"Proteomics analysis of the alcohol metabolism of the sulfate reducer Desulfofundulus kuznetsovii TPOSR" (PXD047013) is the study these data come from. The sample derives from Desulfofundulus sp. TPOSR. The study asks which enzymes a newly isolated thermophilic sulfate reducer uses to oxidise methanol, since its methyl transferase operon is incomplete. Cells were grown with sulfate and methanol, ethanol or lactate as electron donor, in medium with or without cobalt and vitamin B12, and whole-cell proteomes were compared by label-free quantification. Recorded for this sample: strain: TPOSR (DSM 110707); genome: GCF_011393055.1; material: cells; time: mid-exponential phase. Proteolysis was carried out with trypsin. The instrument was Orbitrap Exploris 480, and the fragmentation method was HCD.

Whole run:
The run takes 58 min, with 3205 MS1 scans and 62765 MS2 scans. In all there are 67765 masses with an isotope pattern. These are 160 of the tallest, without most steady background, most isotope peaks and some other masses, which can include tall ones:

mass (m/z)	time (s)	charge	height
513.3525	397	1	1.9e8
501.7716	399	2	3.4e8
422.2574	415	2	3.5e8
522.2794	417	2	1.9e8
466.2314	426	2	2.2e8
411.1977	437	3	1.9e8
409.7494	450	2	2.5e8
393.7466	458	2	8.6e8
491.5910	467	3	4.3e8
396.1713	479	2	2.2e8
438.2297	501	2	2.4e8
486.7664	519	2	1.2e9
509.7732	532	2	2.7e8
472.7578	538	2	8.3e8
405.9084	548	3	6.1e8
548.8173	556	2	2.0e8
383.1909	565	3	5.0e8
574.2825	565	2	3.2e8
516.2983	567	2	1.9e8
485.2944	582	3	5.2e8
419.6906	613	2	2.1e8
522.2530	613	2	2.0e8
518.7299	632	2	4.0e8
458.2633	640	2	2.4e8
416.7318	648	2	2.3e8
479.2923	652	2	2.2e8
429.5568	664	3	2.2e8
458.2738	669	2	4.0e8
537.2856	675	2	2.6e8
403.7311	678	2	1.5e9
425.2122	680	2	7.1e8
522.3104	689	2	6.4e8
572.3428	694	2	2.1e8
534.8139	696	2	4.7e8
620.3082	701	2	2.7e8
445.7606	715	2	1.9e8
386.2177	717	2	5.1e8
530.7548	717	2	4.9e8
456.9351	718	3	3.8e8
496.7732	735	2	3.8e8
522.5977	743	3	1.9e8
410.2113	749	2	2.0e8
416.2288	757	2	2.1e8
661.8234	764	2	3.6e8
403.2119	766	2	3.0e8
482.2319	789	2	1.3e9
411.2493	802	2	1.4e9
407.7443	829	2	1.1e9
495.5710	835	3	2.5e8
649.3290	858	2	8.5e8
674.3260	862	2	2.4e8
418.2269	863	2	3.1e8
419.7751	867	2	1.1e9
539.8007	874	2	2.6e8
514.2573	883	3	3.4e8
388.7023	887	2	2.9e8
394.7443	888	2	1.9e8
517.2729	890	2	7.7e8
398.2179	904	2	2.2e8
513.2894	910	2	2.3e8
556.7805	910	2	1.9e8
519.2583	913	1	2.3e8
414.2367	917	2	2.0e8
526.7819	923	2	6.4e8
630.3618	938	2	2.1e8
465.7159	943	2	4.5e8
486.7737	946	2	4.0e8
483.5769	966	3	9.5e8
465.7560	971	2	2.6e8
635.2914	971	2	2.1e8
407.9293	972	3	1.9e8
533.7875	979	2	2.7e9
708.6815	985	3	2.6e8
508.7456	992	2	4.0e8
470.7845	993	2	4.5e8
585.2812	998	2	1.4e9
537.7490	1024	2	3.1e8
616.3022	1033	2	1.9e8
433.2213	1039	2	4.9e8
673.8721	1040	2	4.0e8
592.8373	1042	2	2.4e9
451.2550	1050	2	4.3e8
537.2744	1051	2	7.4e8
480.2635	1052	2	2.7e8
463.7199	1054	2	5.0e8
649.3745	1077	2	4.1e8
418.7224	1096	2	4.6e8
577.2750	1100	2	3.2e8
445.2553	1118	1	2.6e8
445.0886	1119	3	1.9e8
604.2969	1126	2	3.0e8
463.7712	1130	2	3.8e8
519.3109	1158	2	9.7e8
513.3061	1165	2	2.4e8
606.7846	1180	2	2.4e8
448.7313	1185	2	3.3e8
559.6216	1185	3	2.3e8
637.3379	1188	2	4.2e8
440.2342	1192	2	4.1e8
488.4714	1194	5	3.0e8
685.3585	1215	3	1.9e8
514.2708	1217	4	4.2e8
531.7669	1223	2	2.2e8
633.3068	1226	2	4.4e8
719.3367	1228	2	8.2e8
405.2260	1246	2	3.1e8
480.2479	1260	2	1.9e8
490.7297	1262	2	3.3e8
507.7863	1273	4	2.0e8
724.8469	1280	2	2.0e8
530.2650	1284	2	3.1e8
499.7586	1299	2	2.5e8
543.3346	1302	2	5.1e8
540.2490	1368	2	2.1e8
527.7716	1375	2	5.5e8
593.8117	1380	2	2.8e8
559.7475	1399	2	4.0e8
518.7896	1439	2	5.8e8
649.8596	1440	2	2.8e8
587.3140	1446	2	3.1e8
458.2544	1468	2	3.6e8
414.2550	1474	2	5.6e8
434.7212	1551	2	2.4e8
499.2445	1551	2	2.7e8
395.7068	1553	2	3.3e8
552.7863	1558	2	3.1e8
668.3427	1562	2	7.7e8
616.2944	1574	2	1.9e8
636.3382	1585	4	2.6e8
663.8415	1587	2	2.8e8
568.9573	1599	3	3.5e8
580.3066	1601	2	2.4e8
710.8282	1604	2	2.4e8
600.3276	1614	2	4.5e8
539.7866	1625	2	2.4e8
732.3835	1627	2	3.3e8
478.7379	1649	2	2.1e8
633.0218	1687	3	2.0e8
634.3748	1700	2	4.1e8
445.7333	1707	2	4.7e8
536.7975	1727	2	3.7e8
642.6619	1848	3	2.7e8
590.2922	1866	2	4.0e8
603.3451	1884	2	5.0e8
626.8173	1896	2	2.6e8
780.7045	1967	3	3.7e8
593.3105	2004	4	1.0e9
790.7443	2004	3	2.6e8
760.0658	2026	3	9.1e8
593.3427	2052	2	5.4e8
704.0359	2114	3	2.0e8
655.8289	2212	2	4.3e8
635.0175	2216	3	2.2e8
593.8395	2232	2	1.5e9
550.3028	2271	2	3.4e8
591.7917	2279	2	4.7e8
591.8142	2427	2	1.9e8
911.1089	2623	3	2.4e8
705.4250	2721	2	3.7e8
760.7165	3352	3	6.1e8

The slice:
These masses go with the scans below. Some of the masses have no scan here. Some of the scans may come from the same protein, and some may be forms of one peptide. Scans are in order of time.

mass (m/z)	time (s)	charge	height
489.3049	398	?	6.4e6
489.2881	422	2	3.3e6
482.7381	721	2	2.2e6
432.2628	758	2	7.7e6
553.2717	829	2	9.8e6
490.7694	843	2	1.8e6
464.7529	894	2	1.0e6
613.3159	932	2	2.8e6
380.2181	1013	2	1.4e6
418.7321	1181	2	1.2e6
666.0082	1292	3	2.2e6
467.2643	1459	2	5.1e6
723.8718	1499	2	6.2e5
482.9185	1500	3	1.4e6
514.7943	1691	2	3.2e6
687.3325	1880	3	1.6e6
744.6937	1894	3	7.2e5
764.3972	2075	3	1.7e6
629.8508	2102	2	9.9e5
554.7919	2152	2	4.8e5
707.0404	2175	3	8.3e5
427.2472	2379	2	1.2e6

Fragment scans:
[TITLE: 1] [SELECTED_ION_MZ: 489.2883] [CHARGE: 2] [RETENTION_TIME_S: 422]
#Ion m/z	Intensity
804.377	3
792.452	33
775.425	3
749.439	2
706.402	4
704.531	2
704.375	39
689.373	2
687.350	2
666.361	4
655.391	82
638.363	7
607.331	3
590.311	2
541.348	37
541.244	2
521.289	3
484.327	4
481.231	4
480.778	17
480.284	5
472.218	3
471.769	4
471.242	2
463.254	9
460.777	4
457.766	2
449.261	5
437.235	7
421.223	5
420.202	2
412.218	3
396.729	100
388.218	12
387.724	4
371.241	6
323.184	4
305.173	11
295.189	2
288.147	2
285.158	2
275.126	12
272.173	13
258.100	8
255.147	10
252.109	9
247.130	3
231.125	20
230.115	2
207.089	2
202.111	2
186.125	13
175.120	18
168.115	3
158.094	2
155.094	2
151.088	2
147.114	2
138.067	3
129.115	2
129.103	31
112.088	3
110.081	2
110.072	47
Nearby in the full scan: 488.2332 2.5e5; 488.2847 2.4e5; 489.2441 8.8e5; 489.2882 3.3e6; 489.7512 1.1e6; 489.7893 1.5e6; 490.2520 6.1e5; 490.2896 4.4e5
Call: GKHNGLVPR (99%)
From: Indolepyruvate oxidoreductase subunit IorA (SAMN02745219_00227, A0A1M6APK7, Desulfofundulus thermosubterraneus)
Fragment assignments:
175.120 y1
272.173 y2
371.241 y3
484.327 y4
541.348 y5
655.391 y6
792.452 y7
396.729 y7 2+
460.777 y8 2+
186.125 b2
323.184 b3
607.331 b6
706.402 b7
158.094 y1-NH3
255.147 y2-NH3
638.363 y6-NH3
775.425 y7-NH3
388.218 y7-NH3 2+
168.115 b2-H2O
305.173 b3-H2O
420.202 b4-NH3
590.311 b6-NH3
689.373 b7-NH3
295.189 a3
480.284 parent-H2O 2+
480.778 parent-NH3 2+
252.109 int HN
285.158 int NGL
110.072 immonium H
112.088 immonium R-NH3
129.115 immonium R

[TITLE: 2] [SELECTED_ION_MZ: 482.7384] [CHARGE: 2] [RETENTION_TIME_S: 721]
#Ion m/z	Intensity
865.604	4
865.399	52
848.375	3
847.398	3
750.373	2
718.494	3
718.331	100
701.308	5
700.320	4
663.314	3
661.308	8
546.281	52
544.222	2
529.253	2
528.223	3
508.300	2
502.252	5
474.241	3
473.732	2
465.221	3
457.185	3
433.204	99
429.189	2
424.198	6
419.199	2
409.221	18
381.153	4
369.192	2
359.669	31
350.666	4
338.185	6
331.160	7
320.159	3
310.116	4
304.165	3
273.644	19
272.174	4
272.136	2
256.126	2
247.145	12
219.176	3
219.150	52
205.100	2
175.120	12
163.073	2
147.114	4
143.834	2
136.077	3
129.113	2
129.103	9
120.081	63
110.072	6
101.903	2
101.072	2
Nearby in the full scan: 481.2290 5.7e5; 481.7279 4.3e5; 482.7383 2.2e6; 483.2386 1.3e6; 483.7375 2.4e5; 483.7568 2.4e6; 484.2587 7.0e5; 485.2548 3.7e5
Call: VFGDHAYR (99%)
From: 3-oxoacyl-[acyl-carrier-protein] synthase 2 (SAMN02745219_01232, A0A1M6EKQ5, Desulfofundulus thermosubterraneus)
Fragment assignments:
175.120 y1
338.185 y2
409.221 y3
546.281 y4
273.644 y4 2+
661.308 y5
331.160 y5 2+
718.331 y6
359.669 y6 2+
865.399 y7
433.204 y7 2+
247.145 b2
304.165 b3
419.199 b4
529.253 y4-NH3
700.320 y6-H2O
701.308 y6-NH3
350.666 y6-H2O 2+
848.375 y7-NH3
424.198 y7-H2O 2+
219.150 a2
473.732 parent-H2O 2+
205.100 int FG
310.116 int GDH
381.153 int GDHA
457.185 int FGDH
110.072 immonium H
120.081 immonium F
129.113 immonium R
136.077 immonium Y

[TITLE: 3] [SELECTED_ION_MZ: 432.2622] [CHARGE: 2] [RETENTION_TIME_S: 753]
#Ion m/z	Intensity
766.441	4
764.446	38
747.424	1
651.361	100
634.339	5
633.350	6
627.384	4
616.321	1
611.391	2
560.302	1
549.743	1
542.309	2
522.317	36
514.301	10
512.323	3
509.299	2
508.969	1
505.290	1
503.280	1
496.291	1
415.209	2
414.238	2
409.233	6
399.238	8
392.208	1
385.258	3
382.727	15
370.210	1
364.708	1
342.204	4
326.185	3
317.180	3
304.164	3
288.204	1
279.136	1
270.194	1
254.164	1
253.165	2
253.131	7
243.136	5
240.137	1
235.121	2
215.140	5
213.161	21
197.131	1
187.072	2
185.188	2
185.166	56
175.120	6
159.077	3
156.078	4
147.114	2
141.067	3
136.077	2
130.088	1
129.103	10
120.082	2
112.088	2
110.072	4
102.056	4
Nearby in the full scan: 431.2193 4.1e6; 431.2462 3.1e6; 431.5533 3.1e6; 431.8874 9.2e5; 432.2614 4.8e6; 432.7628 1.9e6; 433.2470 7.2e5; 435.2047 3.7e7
Call: VLEIRPH (99%)
From: Adenosylhomocysteinase (ahcY, A0A1M6EJK1, Desulfofundulus thermosubterraneus)
Fragment assignments:
156.078 y1
253.131 y2
409.233 y3
522.317 y4
651.361 y5
326.185 y5 2+
764.446 y6
382.727 y6 2+
213.161 b2
342.204 b3
611.391 b5
235.121 y2-H2O
392.208 y3-NH3
505.290 y4-NH3
633.350 y5-H2O
634.339 y5-NH3
317.180 y5-H2O 2+
747.424 y6-NH3
185.166 a2
215.140 int LE-CO
243.136 int LE
254.164 int RP
270.194 int IR
399.238 int EIR
496.291 int EIRP
512.323 int LEIR
102.056 immonium E
110.072 immonium H
112.088 immonium R-NH3

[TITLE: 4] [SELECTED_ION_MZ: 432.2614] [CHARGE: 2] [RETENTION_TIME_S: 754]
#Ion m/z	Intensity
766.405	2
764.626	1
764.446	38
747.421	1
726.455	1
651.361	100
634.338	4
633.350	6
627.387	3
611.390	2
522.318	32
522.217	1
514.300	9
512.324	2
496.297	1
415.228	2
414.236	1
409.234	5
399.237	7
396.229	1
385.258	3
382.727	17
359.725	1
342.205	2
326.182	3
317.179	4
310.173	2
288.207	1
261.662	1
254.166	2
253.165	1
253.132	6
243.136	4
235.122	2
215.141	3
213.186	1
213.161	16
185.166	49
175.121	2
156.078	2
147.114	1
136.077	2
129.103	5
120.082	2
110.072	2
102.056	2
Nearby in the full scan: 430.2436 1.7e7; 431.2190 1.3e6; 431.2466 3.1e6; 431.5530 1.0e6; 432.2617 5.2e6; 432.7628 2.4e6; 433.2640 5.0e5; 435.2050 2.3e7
The same precursor as scan 3 and at about the same time. Recurring here: that scan's y1, y2, y3, y4, y5, y5 2+, y6 and y6 2+.
Call: VLEIRPH (99%)
From: Adenosylhomocysteinase (ahcY, A0A1M6EJK1, Desulfofundulus thermosubterraneus)
Fragment assignments:
156.078 y1
253.132 y2
409.234 y3
522.318 y4
261.662 y4 2+
651.361 y5
326.182 y5 2+
764.446 y6
382.727 y6 2+
213.161 b2
342.205 b3
611.390 b5
235.122 y2-H2O
633.350 y5-H2O
634.338 y5-NH3
317.179 y5-H2O 2+
747.421 y6-NH3
185.166 a2
215.141 int LE-CO
243.136 int LE
399.237 int EIR
512.324 int LEIR
102.056 immonium E
110.072 immonium H

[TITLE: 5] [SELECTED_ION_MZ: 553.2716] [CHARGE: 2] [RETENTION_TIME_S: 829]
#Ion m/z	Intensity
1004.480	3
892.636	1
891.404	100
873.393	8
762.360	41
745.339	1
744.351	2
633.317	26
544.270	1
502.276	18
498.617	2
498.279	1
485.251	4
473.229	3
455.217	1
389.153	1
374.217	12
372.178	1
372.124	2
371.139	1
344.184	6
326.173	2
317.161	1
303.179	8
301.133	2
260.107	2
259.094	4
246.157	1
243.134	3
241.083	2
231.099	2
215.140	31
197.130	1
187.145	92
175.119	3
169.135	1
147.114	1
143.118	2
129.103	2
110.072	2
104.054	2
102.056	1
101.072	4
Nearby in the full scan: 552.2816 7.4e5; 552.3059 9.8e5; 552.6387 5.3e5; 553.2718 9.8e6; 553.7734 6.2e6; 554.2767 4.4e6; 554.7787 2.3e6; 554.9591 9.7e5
Call: TLEEMQAGAR (99%)
From: Cysteine--tRNA ligase (cysS, A0A1M6G3N2, Desulfofundulus thermosubterraneus)
Fragment assignments:
175.119 y1
246.157 y2
303.179 y3
374.217 y4
502.276 y5
633.317 y6
317.161 y6 2+
762.360 y7
891.404 y8
1004.480 y9
215.140 b2
344.184 b3
473.229 b4
485.251 y5-NH3
744.351 y7-H2O
745.339 y7-NH3
873.393 y8-H2O
197.130 b2-H2O
326.173 b3-H2O
455.217 b4-H2O
187.145 a2
544.270 parent-H2O 2+
231.099 int EE-CO
241.083 int EE-H2O
243.134 int LE
259.094 int EE
260.107 int MQ
371.139 int EMQ-H2O
372.178 int LEE
389.153 int EMQ
101.072 immonium Q
102.056 immonium E
104.054 immonium M

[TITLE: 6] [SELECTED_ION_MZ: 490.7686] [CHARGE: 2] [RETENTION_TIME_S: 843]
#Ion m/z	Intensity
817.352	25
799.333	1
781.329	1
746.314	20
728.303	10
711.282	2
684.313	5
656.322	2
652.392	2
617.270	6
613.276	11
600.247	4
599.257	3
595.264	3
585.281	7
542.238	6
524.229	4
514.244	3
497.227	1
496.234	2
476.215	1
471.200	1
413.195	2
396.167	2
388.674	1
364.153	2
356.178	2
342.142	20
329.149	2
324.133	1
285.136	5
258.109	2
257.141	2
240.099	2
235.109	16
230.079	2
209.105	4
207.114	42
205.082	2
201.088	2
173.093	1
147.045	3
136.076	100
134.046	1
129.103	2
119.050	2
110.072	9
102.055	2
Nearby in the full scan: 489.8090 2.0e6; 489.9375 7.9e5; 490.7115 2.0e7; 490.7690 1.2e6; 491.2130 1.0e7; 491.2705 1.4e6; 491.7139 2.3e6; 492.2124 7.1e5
Call: no peptide assigned

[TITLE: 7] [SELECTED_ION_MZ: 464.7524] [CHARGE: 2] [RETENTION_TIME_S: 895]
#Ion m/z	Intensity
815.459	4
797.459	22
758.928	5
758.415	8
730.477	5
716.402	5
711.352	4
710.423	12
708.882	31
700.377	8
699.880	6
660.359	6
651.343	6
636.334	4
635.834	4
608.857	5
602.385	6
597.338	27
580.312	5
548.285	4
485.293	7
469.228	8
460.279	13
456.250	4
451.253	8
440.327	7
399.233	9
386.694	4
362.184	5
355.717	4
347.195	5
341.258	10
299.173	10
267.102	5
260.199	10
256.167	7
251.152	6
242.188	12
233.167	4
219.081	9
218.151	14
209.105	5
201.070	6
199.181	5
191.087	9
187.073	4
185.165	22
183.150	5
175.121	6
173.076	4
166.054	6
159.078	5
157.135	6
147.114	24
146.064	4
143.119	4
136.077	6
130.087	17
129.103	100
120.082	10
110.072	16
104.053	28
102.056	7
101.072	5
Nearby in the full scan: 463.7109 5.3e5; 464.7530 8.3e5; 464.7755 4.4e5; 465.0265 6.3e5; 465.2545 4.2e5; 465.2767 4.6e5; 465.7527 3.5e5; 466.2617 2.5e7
Call: MSIHLEAK (99%)
From: Adenosylhomocysteinase (ahcY, A0A1M6EJK1, Desulfofundulus thermosubterraneus)
Fragment assignments:
147.114 y1
218.151 y2
347.195 y3
460.279 y4
597.338 y5
299.173 y5 2+
710.423 y6
355.717 y6 2+
797.459 y7
399.233 y7 2+
219.081 b2
469.228 b4
711.352 b6
129.103 y1-H2O
130.087 y1-NH3
580.312 y5-NH3
201.070 b2-H2O
191.087 a2
102.056 immonium E
104.053 immonium M
110.072 immonium H

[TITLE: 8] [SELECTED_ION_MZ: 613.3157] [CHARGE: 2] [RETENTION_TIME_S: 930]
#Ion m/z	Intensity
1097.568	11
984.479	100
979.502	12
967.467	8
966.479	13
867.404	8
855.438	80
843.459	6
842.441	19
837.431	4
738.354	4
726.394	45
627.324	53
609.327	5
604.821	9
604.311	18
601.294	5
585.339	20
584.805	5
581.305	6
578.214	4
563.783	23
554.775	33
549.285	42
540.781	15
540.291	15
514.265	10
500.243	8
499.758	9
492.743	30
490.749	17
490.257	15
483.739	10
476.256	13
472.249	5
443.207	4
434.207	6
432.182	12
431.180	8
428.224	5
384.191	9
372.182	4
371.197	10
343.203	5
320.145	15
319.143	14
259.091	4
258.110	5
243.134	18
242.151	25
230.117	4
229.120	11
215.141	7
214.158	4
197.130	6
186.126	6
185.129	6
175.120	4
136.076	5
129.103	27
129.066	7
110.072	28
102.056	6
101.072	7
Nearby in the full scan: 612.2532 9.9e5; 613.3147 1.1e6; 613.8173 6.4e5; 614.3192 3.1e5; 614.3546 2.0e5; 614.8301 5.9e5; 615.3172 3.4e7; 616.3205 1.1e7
Call: GAIEEVSRHEV (99%)
From: Indolepyruvate oxidoreductase subunit IorA (SAMN02745219_00227, A0A1M6APK7, Desulfofundulus thermosubterraneus)
Fragment assignments:
384.191 y3
540.291 y4
627.324 y5
726.394 y6
855.438 y7
428.224 y7 2+
984.479 y8
492.743 y8 2+
1097.568 y9
549.285 y9 2+
584.805 y10 2+
129.066 b2
242.151 b3
371.197 b4
500.243 b5
842.441 b8
979.502 b9
490.257 b9 2+
554.775 b10 2+
229.120 y2-H2O
837.431 y7-H2O
966.479 y8-H2O
483.739 y8-H2O 2+
540.781 y9-NH3 2+
581.305 b6-H2O
101.072 a2
214.158 a3
343.203 a4
604.311 parent-H2O 2+
185.129 int AI
215.141 int IE-CO
243.134 int IE
372.182 int IEE
102.056 immonium E
110.072 immonium H

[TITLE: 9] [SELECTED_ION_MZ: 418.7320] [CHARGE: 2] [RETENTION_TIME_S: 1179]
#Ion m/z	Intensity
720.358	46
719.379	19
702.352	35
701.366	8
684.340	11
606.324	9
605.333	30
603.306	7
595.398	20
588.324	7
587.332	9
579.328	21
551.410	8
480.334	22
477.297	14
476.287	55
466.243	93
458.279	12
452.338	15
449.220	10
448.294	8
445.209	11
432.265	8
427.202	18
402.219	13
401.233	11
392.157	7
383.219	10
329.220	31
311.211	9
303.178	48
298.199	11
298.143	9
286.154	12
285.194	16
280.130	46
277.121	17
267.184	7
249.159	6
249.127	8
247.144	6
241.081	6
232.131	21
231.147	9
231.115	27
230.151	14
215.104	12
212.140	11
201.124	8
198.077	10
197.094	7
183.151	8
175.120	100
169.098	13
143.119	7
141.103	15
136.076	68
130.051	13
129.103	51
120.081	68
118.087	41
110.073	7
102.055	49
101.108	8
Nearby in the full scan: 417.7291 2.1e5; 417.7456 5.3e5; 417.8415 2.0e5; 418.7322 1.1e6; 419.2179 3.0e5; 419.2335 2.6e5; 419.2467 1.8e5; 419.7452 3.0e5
Call: KTVFENV (95%)
From: a variant or close relative of Cell division ATP-binding protein FtsE (ftsE, A0A1M6C234, Desulfofundulus thermosubterraneus)
Fragment assignments:
118.087 y1
232.131 y2
230.151 b2
329.220 b3
476.287 b4
605.333 b5
719.379 b6
215.104 y2-NH3
212.140 b2-H2O
311.211 b3-H2O
458.279 b4-H2O
701.366 b6-H2O
702.352 b6-NH3
101.108 a1
448.294 a4
102.055 immonium E
120.081 immonium F

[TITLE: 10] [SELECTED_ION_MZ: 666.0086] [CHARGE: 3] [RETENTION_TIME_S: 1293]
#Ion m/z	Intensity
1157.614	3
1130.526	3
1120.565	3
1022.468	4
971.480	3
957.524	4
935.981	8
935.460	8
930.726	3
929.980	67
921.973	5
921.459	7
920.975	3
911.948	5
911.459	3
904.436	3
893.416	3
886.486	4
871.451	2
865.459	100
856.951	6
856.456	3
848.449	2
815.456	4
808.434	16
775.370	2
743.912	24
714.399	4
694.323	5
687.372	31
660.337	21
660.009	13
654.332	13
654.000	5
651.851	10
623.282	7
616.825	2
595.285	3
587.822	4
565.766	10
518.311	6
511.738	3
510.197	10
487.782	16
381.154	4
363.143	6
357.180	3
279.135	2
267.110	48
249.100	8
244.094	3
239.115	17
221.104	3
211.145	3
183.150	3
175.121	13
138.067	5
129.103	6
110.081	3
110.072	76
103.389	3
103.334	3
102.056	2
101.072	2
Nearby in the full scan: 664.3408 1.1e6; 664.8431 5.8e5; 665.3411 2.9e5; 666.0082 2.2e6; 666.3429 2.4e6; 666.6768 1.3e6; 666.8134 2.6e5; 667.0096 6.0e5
Call: HENEIAQAEAATGRPFVR (99%)
From: Cysteine--tRNA ligase (cysS, A0A1M6G3N2, Desulfofundulus thermosubterraneus)
Fragment assignments:
175.121 y1
518.311 y4
487.782 y9 2+
587.822 y11 2+
651.851 y12 2+
687.372 y13 2+
743.912 y14 2+
808.434 y15 2+
865.459 y16 2+
929.980 y17 2+
267.110 b2
381.154 b3
510.197 b4
623.282 b5
694.323 b6
893.416 b8
1022.468 b9
511.738 b9 2+
911.459 b17 2+
714.399 y6-NH3
815.456 y7-NH3
886.486 y8-NH3
957.524 y9-NH3
1157.614 y11-NH3
856.456 y16-H2O 2+
856.951 y16-NH3 2+
920.975 y17-H2O 2+
921.459 y17-NH3 2+
249.100 b2-H2O
363.143 b3-H2O
239.115 a2
595.285 a5
660.009 parent-H2O 3+
660.337 parent-NH3 3+
244.094 int EN
357.180 int NEI
101.072 immonium Q
102.056 immonium E
110.072 immonium H

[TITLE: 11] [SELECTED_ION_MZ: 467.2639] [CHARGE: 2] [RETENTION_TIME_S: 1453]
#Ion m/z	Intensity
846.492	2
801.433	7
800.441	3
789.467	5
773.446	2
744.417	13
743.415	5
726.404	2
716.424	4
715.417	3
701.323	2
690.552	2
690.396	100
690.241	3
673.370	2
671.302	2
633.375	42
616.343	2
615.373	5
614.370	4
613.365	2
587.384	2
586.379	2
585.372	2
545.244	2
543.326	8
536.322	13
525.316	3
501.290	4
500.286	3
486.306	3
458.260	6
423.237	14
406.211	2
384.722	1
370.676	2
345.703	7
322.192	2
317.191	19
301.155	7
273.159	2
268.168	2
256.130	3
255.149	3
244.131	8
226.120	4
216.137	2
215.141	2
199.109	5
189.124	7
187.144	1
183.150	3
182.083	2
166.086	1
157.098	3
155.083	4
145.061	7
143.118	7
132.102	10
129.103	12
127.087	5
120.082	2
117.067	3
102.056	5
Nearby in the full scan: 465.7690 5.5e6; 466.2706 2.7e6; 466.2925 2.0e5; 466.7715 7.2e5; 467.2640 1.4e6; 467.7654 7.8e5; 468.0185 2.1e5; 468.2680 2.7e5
Call: SGVGPITRF (99%)
From: 3-oxoacyl-[acyl-carrier-protein] synthase 2 (SAMN02745219_01232, A0A1M6EKQ5, Desulfofundulus thermosubterraneus)
Fragment assignments:
166.086 y1
322.192 y2
423.237 y3
536.322 y4
633.375 y5
317.191 y5 2+
690.396 y6
345.703 y6 2+
789.467 y7
846.492 y8
145.061 b2
244.131 b3
301.155 b4
384.722 b8 2+
406.211 y3-NH3
615.373 y5-H2O
616.343 y5-NH3
673.370 y6-NH3
226.120 b3-H2O
117.067 a2
216.137 a3
273.159 a4
458.260 parent-H2O 2+
127.087 int GP-CO
129.103 int GV-CO
155.083 int GP
157.098 int GV
187.144 int IT-CO
215.141 int IT
268.168 int GPI
120.082 immonium F

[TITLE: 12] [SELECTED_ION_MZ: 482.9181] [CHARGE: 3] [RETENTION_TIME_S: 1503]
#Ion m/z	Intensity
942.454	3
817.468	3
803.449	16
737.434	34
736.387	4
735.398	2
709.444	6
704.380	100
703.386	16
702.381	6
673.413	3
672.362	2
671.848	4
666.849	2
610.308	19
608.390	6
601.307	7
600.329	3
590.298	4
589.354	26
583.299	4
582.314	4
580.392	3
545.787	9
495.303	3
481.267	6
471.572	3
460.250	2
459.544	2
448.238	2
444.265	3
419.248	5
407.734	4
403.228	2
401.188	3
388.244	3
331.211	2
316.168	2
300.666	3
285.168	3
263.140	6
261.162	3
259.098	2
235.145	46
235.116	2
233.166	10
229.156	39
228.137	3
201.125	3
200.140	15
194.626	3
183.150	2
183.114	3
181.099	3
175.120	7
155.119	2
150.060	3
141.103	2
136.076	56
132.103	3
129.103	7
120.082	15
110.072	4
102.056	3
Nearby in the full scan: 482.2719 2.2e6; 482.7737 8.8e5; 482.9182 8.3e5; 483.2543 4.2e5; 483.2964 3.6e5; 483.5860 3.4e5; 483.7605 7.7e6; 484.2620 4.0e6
Call: NIEEFTLPDGRR (99%)
From: Adenosylhomocysteinase (ahcY, A0A1M6EJK1, Desulfofundulus thermosubterraneus)
Fragment assignments:
175.120 y1
388.244 y3
194.626 y3 2+
600.329 y5
300.666 y5 2+
407.734 y7 2+
481.267 y8 2+
545.787 y9 2+
610.308 y10 2+
666.849 y11 2+
228.137 b2
582.314 y5-H2O
583.299 y5-NH3
601.307 y10-H2O 2+
200.140 a2
102.056 immonium E
120.082 immonium F

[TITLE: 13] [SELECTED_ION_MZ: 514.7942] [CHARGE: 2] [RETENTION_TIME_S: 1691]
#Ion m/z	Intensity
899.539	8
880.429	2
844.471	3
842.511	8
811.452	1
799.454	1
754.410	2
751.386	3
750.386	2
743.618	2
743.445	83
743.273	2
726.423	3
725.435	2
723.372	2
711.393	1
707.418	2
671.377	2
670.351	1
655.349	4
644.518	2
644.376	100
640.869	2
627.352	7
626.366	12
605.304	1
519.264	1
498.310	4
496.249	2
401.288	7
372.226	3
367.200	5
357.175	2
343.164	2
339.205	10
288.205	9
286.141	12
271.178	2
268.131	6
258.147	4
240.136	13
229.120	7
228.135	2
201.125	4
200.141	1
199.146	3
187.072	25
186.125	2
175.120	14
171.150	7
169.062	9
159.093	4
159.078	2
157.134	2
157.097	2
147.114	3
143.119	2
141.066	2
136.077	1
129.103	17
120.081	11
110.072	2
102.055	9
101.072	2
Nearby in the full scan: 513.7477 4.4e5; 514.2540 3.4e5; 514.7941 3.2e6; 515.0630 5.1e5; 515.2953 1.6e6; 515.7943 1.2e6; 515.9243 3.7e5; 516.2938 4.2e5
Call: EGVVENLLR (99%)
From: Flagellar biosynthesis protein FlhF (SAMN02745219_01568, A0A1M6FVQ5, Desulfofundulus thermosubterraneus)
Fragment assignments:
175.120 y1
288.205 y2
401.288 y3
644.376 y5
743.445 y6
372.226 y6 2+
842.511 y7
899.539 y8
187.072 b2
286.141 b3
271.178 y2-NH3
498.310 y4-NH3
626.366 y5-H2O
627.352 y5-NH3
725.435 y6-H2O
726.423 y6-NH3
169.062 b2-H2O
268.131 b3-H2O
367.200 b4-H2O
496.249 b5-H2O
723.372 b7-H2O
102.055 a1
159.078 a2
258.147 a3
129.103 int GV-CO
157.097 int GV
171.150 int VV-CO
199.146 int VV
200.141 int NL-CO
201.125 int VE-CO
228.135 int NL
229.120 int VE
343.164 int VEN

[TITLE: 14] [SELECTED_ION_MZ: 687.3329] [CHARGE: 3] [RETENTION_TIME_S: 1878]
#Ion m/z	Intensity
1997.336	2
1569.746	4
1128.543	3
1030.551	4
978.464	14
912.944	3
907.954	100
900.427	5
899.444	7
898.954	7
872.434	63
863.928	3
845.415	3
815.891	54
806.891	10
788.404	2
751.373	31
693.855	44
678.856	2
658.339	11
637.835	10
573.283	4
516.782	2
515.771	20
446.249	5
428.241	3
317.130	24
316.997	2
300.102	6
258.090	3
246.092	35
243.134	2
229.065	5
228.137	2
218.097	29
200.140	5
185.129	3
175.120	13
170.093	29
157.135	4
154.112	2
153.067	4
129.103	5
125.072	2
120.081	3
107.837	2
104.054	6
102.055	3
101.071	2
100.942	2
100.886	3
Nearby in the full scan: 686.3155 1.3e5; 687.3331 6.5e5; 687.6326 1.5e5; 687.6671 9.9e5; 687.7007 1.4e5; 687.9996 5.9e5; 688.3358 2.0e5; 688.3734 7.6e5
Call: NMALEDAGLDLEQVDRDR (99%)
From: 3-oxoacyl-[acyl-carrier-protein] synthase 2 (SAMN02745219_01232, A0A1M6EKQ5, Desulfofundulus thermosubterraneus)
Fragment assignments:
175.120 y1
446.249 y3
788.404 y6
515.771 y8 2+
573.283 y9 2+
658.339 y11 2+
693.855 y12 2+
751.373 y13 2+
815.891 y14 2+
872.434 y15 2+
907.954 y16 2+
246.092 b2
317.130 b3
428.241 y3-H2O
899.444 y7-H2O
900.427 y7-NH3
1128.543 y9-NH3
806.891 y14-H2O 2+
863.928 y15-NH3 2+
898.954 y16-H2O 2+
229.065 b2-NH3
300.102 b3-NH3
218.097 a2
157.135 int AL-CO
185.129 int AL
200.140 int QV-CO
228.137 int QV
243.134 int LE
101.071 immonium Q
102.055 immonium E
104.054 immonium M

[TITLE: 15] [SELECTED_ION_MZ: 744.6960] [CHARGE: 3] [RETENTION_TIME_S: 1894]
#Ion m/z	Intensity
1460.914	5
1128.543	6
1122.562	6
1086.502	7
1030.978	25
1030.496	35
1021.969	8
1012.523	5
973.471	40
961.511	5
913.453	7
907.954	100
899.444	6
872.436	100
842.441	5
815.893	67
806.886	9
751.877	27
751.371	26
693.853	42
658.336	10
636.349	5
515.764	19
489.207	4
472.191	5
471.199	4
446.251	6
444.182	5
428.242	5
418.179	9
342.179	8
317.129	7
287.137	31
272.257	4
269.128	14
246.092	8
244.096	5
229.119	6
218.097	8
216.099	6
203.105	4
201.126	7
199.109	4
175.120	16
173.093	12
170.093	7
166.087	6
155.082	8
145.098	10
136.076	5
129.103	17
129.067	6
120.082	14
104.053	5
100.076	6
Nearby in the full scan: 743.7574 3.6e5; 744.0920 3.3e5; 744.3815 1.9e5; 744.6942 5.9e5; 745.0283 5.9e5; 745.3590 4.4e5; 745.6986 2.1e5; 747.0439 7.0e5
Against scan 14, this peptide measures about 172.09 Da heavier. The peaks in common include that scan's y1, y3, y11 2+, y12 2+, y13 2+, y14 2+, y15 2+ and y16 2+. Shifted by that mass: that scan's b2 to 418.179 (b4 here).
Call: ATNMALEDAGLDLEQVDRDR (99%)
From: 3-oxoacyl-[acyl-carrier-protein] synthase 2 (SAMN02745219_01232, A0A1M6EKQ5, Desulfofundulus thermosubterraneus)
Fragment assignments:
175.120 y1
446.251 y3
658.336 y11 2+
693.853 y12 2+
751.371 y13 2+
815.893 y14 2+
872.436 y15 2+
907.954 y16 2+
973.471 y17 2+
1030.496 y18 2+
173.093 b2
287.137 b3
418.179 b4
428.242 y3-H2O
899.444 y7-H2O
1012.523 y8-H2O
1128.543 y9-NH3
806.886 y14-H2O 2+
155.082 b2-H2O
269.128 b3-H2O
472.191 b5-NH3
145.098 a2
129.067 int AG
201.126 int LD-CO
216.099 int TN
218.097 int NM-CO
229.119 int LD
244.096 int DAG
246.092 int NM
317.129 int NMA
104.053 immonium M
751.877 y13 2+ isotope

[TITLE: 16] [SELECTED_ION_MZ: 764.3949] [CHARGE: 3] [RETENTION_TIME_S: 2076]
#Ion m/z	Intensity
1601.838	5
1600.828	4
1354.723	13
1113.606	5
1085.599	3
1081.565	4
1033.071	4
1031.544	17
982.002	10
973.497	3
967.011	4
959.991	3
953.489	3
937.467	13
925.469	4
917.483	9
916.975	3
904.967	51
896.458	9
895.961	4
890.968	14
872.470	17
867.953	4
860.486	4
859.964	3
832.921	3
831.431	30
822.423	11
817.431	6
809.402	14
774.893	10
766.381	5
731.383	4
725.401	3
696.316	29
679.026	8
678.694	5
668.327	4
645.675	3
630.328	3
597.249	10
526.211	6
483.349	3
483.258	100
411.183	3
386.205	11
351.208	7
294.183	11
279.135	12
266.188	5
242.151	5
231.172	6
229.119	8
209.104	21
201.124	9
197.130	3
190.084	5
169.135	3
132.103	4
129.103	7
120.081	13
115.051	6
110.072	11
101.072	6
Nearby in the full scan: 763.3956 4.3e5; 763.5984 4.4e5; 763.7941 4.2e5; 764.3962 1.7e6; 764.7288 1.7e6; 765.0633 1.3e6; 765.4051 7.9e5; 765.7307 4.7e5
Call: HAAMDAVLQPGDRVSLFPPVGGG (99%)
From: Sulfur carrier protein ThiS (Thiamine biosynthesis) (SAMN02745219_01162, A0A1M6EA32, Desulfofundulus thermosubterraneus)
Fragment assignments:
190.084 y3
386.205 y5
483.258 y6
630.328 y7
1354.723 y14
209.104 b2
411.183 b4
526.211 b5
597.249 b6
696.316 b7
809.402 b8
937.467 b9
774.893 b15 2+
831.431 b16 2+
904.967 b17 2+
953.489 b18 2+
115.051 y2-H2O
766.381 b15-NH3 2+
822.423 b16-H2O 2+
895.961 b17-H2O 2+
896.458 b17-NH3 2+
668.327 a7
169.135 int PV-CO
197.130 int PV
201.124 int SL
242.151 int LQ
294.183 int PPV
101.072 immonium Q
110.072 immonium H
120.081 immonium F

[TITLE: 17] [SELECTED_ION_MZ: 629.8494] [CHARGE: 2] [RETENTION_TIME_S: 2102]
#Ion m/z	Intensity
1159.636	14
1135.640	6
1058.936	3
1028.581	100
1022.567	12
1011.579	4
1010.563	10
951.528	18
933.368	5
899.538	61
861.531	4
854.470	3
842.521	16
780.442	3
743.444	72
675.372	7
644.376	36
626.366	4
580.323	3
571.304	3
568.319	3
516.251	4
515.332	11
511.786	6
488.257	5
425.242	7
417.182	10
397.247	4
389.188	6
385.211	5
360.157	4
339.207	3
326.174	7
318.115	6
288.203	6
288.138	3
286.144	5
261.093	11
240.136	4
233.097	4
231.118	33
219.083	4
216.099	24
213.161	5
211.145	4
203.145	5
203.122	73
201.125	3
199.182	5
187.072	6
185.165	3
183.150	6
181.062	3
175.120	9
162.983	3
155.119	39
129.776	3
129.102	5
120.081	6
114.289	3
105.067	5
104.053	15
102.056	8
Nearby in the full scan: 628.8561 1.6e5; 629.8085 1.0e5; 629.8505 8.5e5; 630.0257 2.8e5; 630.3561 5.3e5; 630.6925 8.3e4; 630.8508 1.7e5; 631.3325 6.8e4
Against scan 13, this peptide measures about 230.11 Da heavier. Recurring here: that scan's y1, y2, y5, y6, y7 and y8. Shifted by that mass: scan 13's b2 to 417.182 (b4 here), b3 to 516.251 (b5 here).
Call: VMEGVVENLLR (99%)
From: Flagellar biosynthesis protein FlhF (SAMN02745219_01568, A0A1M6FVQ5, Desulfofundulus thermosubterraneus)
Fragment assignments:
175.120 y1
288.203 y2
515.332 y4
644.376 y5
743.444 y6
842.521 y7
899.538 y8
1028.581 y9
231.118 b2
360.157 b3
417.182 b4
516.251 b5
626.366 y5-H2O
1010.563 y9-H2O
571.304 y10-H2O 2+
203.122 a2
389.188 a4
488.257 a5
187.072 int EG
233.097 int ME-CO
261.093 int ME
318.115 int MEG
385.211 int EGVV
102.056 immonium E
104.053 immonium M

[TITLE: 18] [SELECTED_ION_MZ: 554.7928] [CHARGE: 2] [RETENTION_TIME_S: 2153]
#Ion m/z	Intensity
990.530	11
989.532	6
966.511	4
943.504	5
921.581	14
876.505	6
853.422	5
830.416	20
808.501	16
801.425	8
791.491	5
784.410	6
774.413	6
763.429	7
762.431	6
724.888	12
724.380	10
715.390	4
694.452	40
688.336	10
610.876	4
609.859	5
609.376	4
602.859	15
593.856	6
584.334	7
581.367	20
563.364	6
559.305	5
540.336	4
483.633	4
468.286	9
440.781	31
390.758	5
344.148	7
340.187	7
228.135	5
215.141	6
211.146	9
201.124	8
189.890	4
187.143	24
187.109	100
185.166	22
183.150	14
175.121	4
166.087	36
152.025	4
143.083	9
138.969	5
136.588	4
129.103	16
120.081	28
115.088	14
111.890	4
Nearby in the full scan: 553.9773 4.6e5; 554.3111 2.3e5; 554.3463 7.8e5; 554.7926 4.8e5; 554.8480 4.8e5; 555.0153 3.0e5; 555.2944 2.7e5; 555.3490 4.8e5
Call: AALEKAMDLF (99%)
From: Cysteine--tRNA ligase (cysS, A0A1M6G3N2, Desulfofundulus thermosubterraneus)
Fragment assignments:
166.087 y1
724.380 y6
853.422 y7
966.511 y8
143.083 b2
715.390 b7
830.416 b8
943.504 b9
115.088 a2
120.081 immonium F

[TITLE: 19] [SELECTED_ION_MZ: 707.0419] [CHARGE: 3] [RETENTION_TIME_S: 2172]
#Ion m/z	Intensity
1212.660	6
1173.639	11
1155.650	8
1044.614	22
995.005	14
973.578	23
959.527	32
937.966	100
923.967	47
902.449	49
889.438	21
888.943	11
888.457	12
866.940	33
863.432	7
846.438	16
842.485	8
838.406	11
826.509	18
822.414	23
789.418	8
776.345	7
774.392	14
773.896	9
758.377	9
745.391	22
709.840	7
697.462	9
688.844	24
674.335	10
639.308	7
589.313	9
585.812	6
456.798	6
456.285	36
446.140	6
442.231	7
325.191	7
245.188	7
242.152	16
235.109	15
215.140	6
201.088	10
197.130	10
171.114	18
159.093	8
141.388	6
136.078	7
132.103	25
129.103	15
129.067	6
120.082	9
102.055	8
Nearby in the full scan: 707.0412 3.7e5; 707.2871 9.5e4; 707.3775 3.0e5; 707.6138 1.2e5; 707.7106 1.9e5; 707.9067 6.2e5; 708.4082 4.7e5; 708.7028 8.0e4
Call: ASRPFDAGRDGFVIGEGAAIL (99%)
From: 3-oxoacyl-[acyl-carrier-protein] synthase 2 (SAMN02745219_01232, A0A1M6EKQ5, Desulfofundulus thermosubterraneus)
Fragment assignments:
132.103 y1
245.188 y2
674.335 b6
639.308 b12 2+
688.844 b13 2+
745.391 b14 2+
773.896 b15 2+
838.406 b16 2+
866.940 b17 2+
902.449 b18 2+
937.966 b19 2+
102.055 immonium E
120.082 immonium F
774.392 b15 2+ isotope

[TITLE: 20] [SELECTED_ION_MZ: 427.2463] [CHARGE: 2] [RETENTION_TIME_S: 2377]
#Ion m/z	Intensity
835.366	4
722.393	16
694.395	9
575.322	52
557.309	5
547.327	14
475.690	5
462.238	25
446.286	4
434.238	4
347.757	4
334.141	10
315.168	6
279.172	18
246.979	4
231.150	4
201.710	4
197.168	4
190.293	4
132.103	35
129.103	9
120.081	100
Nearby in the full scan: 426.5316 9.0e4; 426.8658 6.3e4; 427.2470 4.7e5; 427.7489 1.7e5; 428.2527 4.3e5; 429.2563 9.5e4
Call: KGEFLFL (95%)
From: Cell division ATP-binding protein FtsE (ftsE, A0A1M6C234, Desulfofundulus thermosubterraneus)
Fragment assignments:
132.103 y1
279.172 y2
315.168 b3
462.238 b4
575.322 b5
722.393 b6
557.309 b5-H2O
547.327 a5
694.395 a6
334.141 int GEF
120.081 immonium F

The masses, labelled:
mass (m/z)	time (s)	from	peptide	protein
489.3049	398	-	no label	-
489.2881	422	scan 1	GKHNGLVPR	Indolepyruvate oxidoreductase subunit IorA (A0A1M6APK7)
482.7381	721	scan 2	VFGDHAYR	3-oxoacyl-[acyl-carrier-protein] synthase 2 (A0A1M6EKQ5)
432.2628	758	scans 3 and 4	VLEIRPH	ahcY
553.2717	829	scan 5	TLEEMQAGAR	cysS
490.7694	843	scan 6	no label	-
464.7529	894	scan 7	MSIHLEAK	ahcY
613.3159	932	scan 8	GAIEEVSRHEV	Indolepyruvate oxidoreductase subunit IorA (A0A1M6APK7)
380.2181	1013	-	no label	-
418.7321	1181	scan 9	KTVFENV	a variant or close relative of ftsE
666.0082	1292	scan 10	HENEIAQAEAATGRPFVR	cysS
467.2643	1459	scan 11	SGVGPITRF	3-oxoacyl-[acyl-carrier-protein] synthase 2 (A0A1M6EKQ5)
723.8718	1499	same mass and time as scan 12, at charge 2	NIEEFTLPDGRR	ahcY
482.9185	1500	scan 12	NIEEFTLPDGRR	ahcY
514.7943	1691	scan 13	EGVVENLLR	Flagellar biosynthesis protein FlhF (A0A1M6FVQ5)
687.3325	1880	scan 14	NMALEDAGLDLEQVDRDR	3-oxoacyl-[acyl-carrier-protein] synthase 2 (A0A1M6EKQ5)
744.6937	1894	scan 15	ATNMALEDAGLDLEQVDRDR	3-oxoacyl-[acyl-carrier-protein] synthase 2 (A0A1M6EKQ5)
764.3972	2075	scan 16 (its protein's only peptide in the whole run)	HAAMDAVLQPGDRVSLFPPVGGG	Sulfur carrier protein ThiS (Thiamine biosynthesis) (A0A1M6EA32) (rests on one peptide)
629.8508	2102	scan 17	VMEGVVENLLR	Flagellar biosynthesis protein FlhF (A0A1M6FVQ5)
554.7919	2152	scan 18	AALEKAMDLF	cysS
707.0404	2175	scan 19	ASRPFDAGRDGFVIGEGAAIL	3-oxoacyl-[acyl-carrier-protein] synthase 2 (A0A1M6EKQ5)
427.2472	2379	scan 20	KGEFLFL	ftsE

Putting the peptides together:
- Scans 1 and 8: 2 peptides of Indolepyruvate oxidoreductase subunit IorA (SAMN02745219_00227, A0A1M6APK7, Desulfofundulus thermosubterraneus). These scans cover residues 313-321 and 596-606 of its 606 residues.
- Scans 2, 11, 14, 15 and 19: 5 peptides of 3-oxoacyl-[acyl-carrier-protein] synthase 2 (SAMN02745219_01232, A0A1M6EKQ5, Desulfofundulus thermosubterraneus). These scans cover residues 32-40, 80-99, 218-238 and 321-328 of its 411 residues.
- Scans 3, 4, 7 and 12: 3 peptides of Adenosylhomocysteinase (ahcY, A0A1M6EJK1, Desulfofundulus thermosubterraneus). These scans cover residues 49-56, 114-120 and 318-329 of its 417 residues.
- Scans 5, 10 and 18: 3 peptides of Cysteine--tRNA ligase (cysS, A0A1M6G3N2, Desulfofundulus thermosubterraneus). These scans cover residues 157-166, 233-250 and 392-401 of its 483 residues.
- Scans 9 and 20: 2 peptides of Cell division ATP-binding protein FtsE (ftsE, A0A1M6C234, Desulfofundulus thermosubterraneus) or of its close relatives.
- Scans 13 and 17: 2 peptides of Flagellar biosynthesis protein FlhF (SAMN02745219_01568, A0A1M6FVQ5, Desulfofundulus thermosubterraneus). These scans cover residues 176-186 of its 428 residues.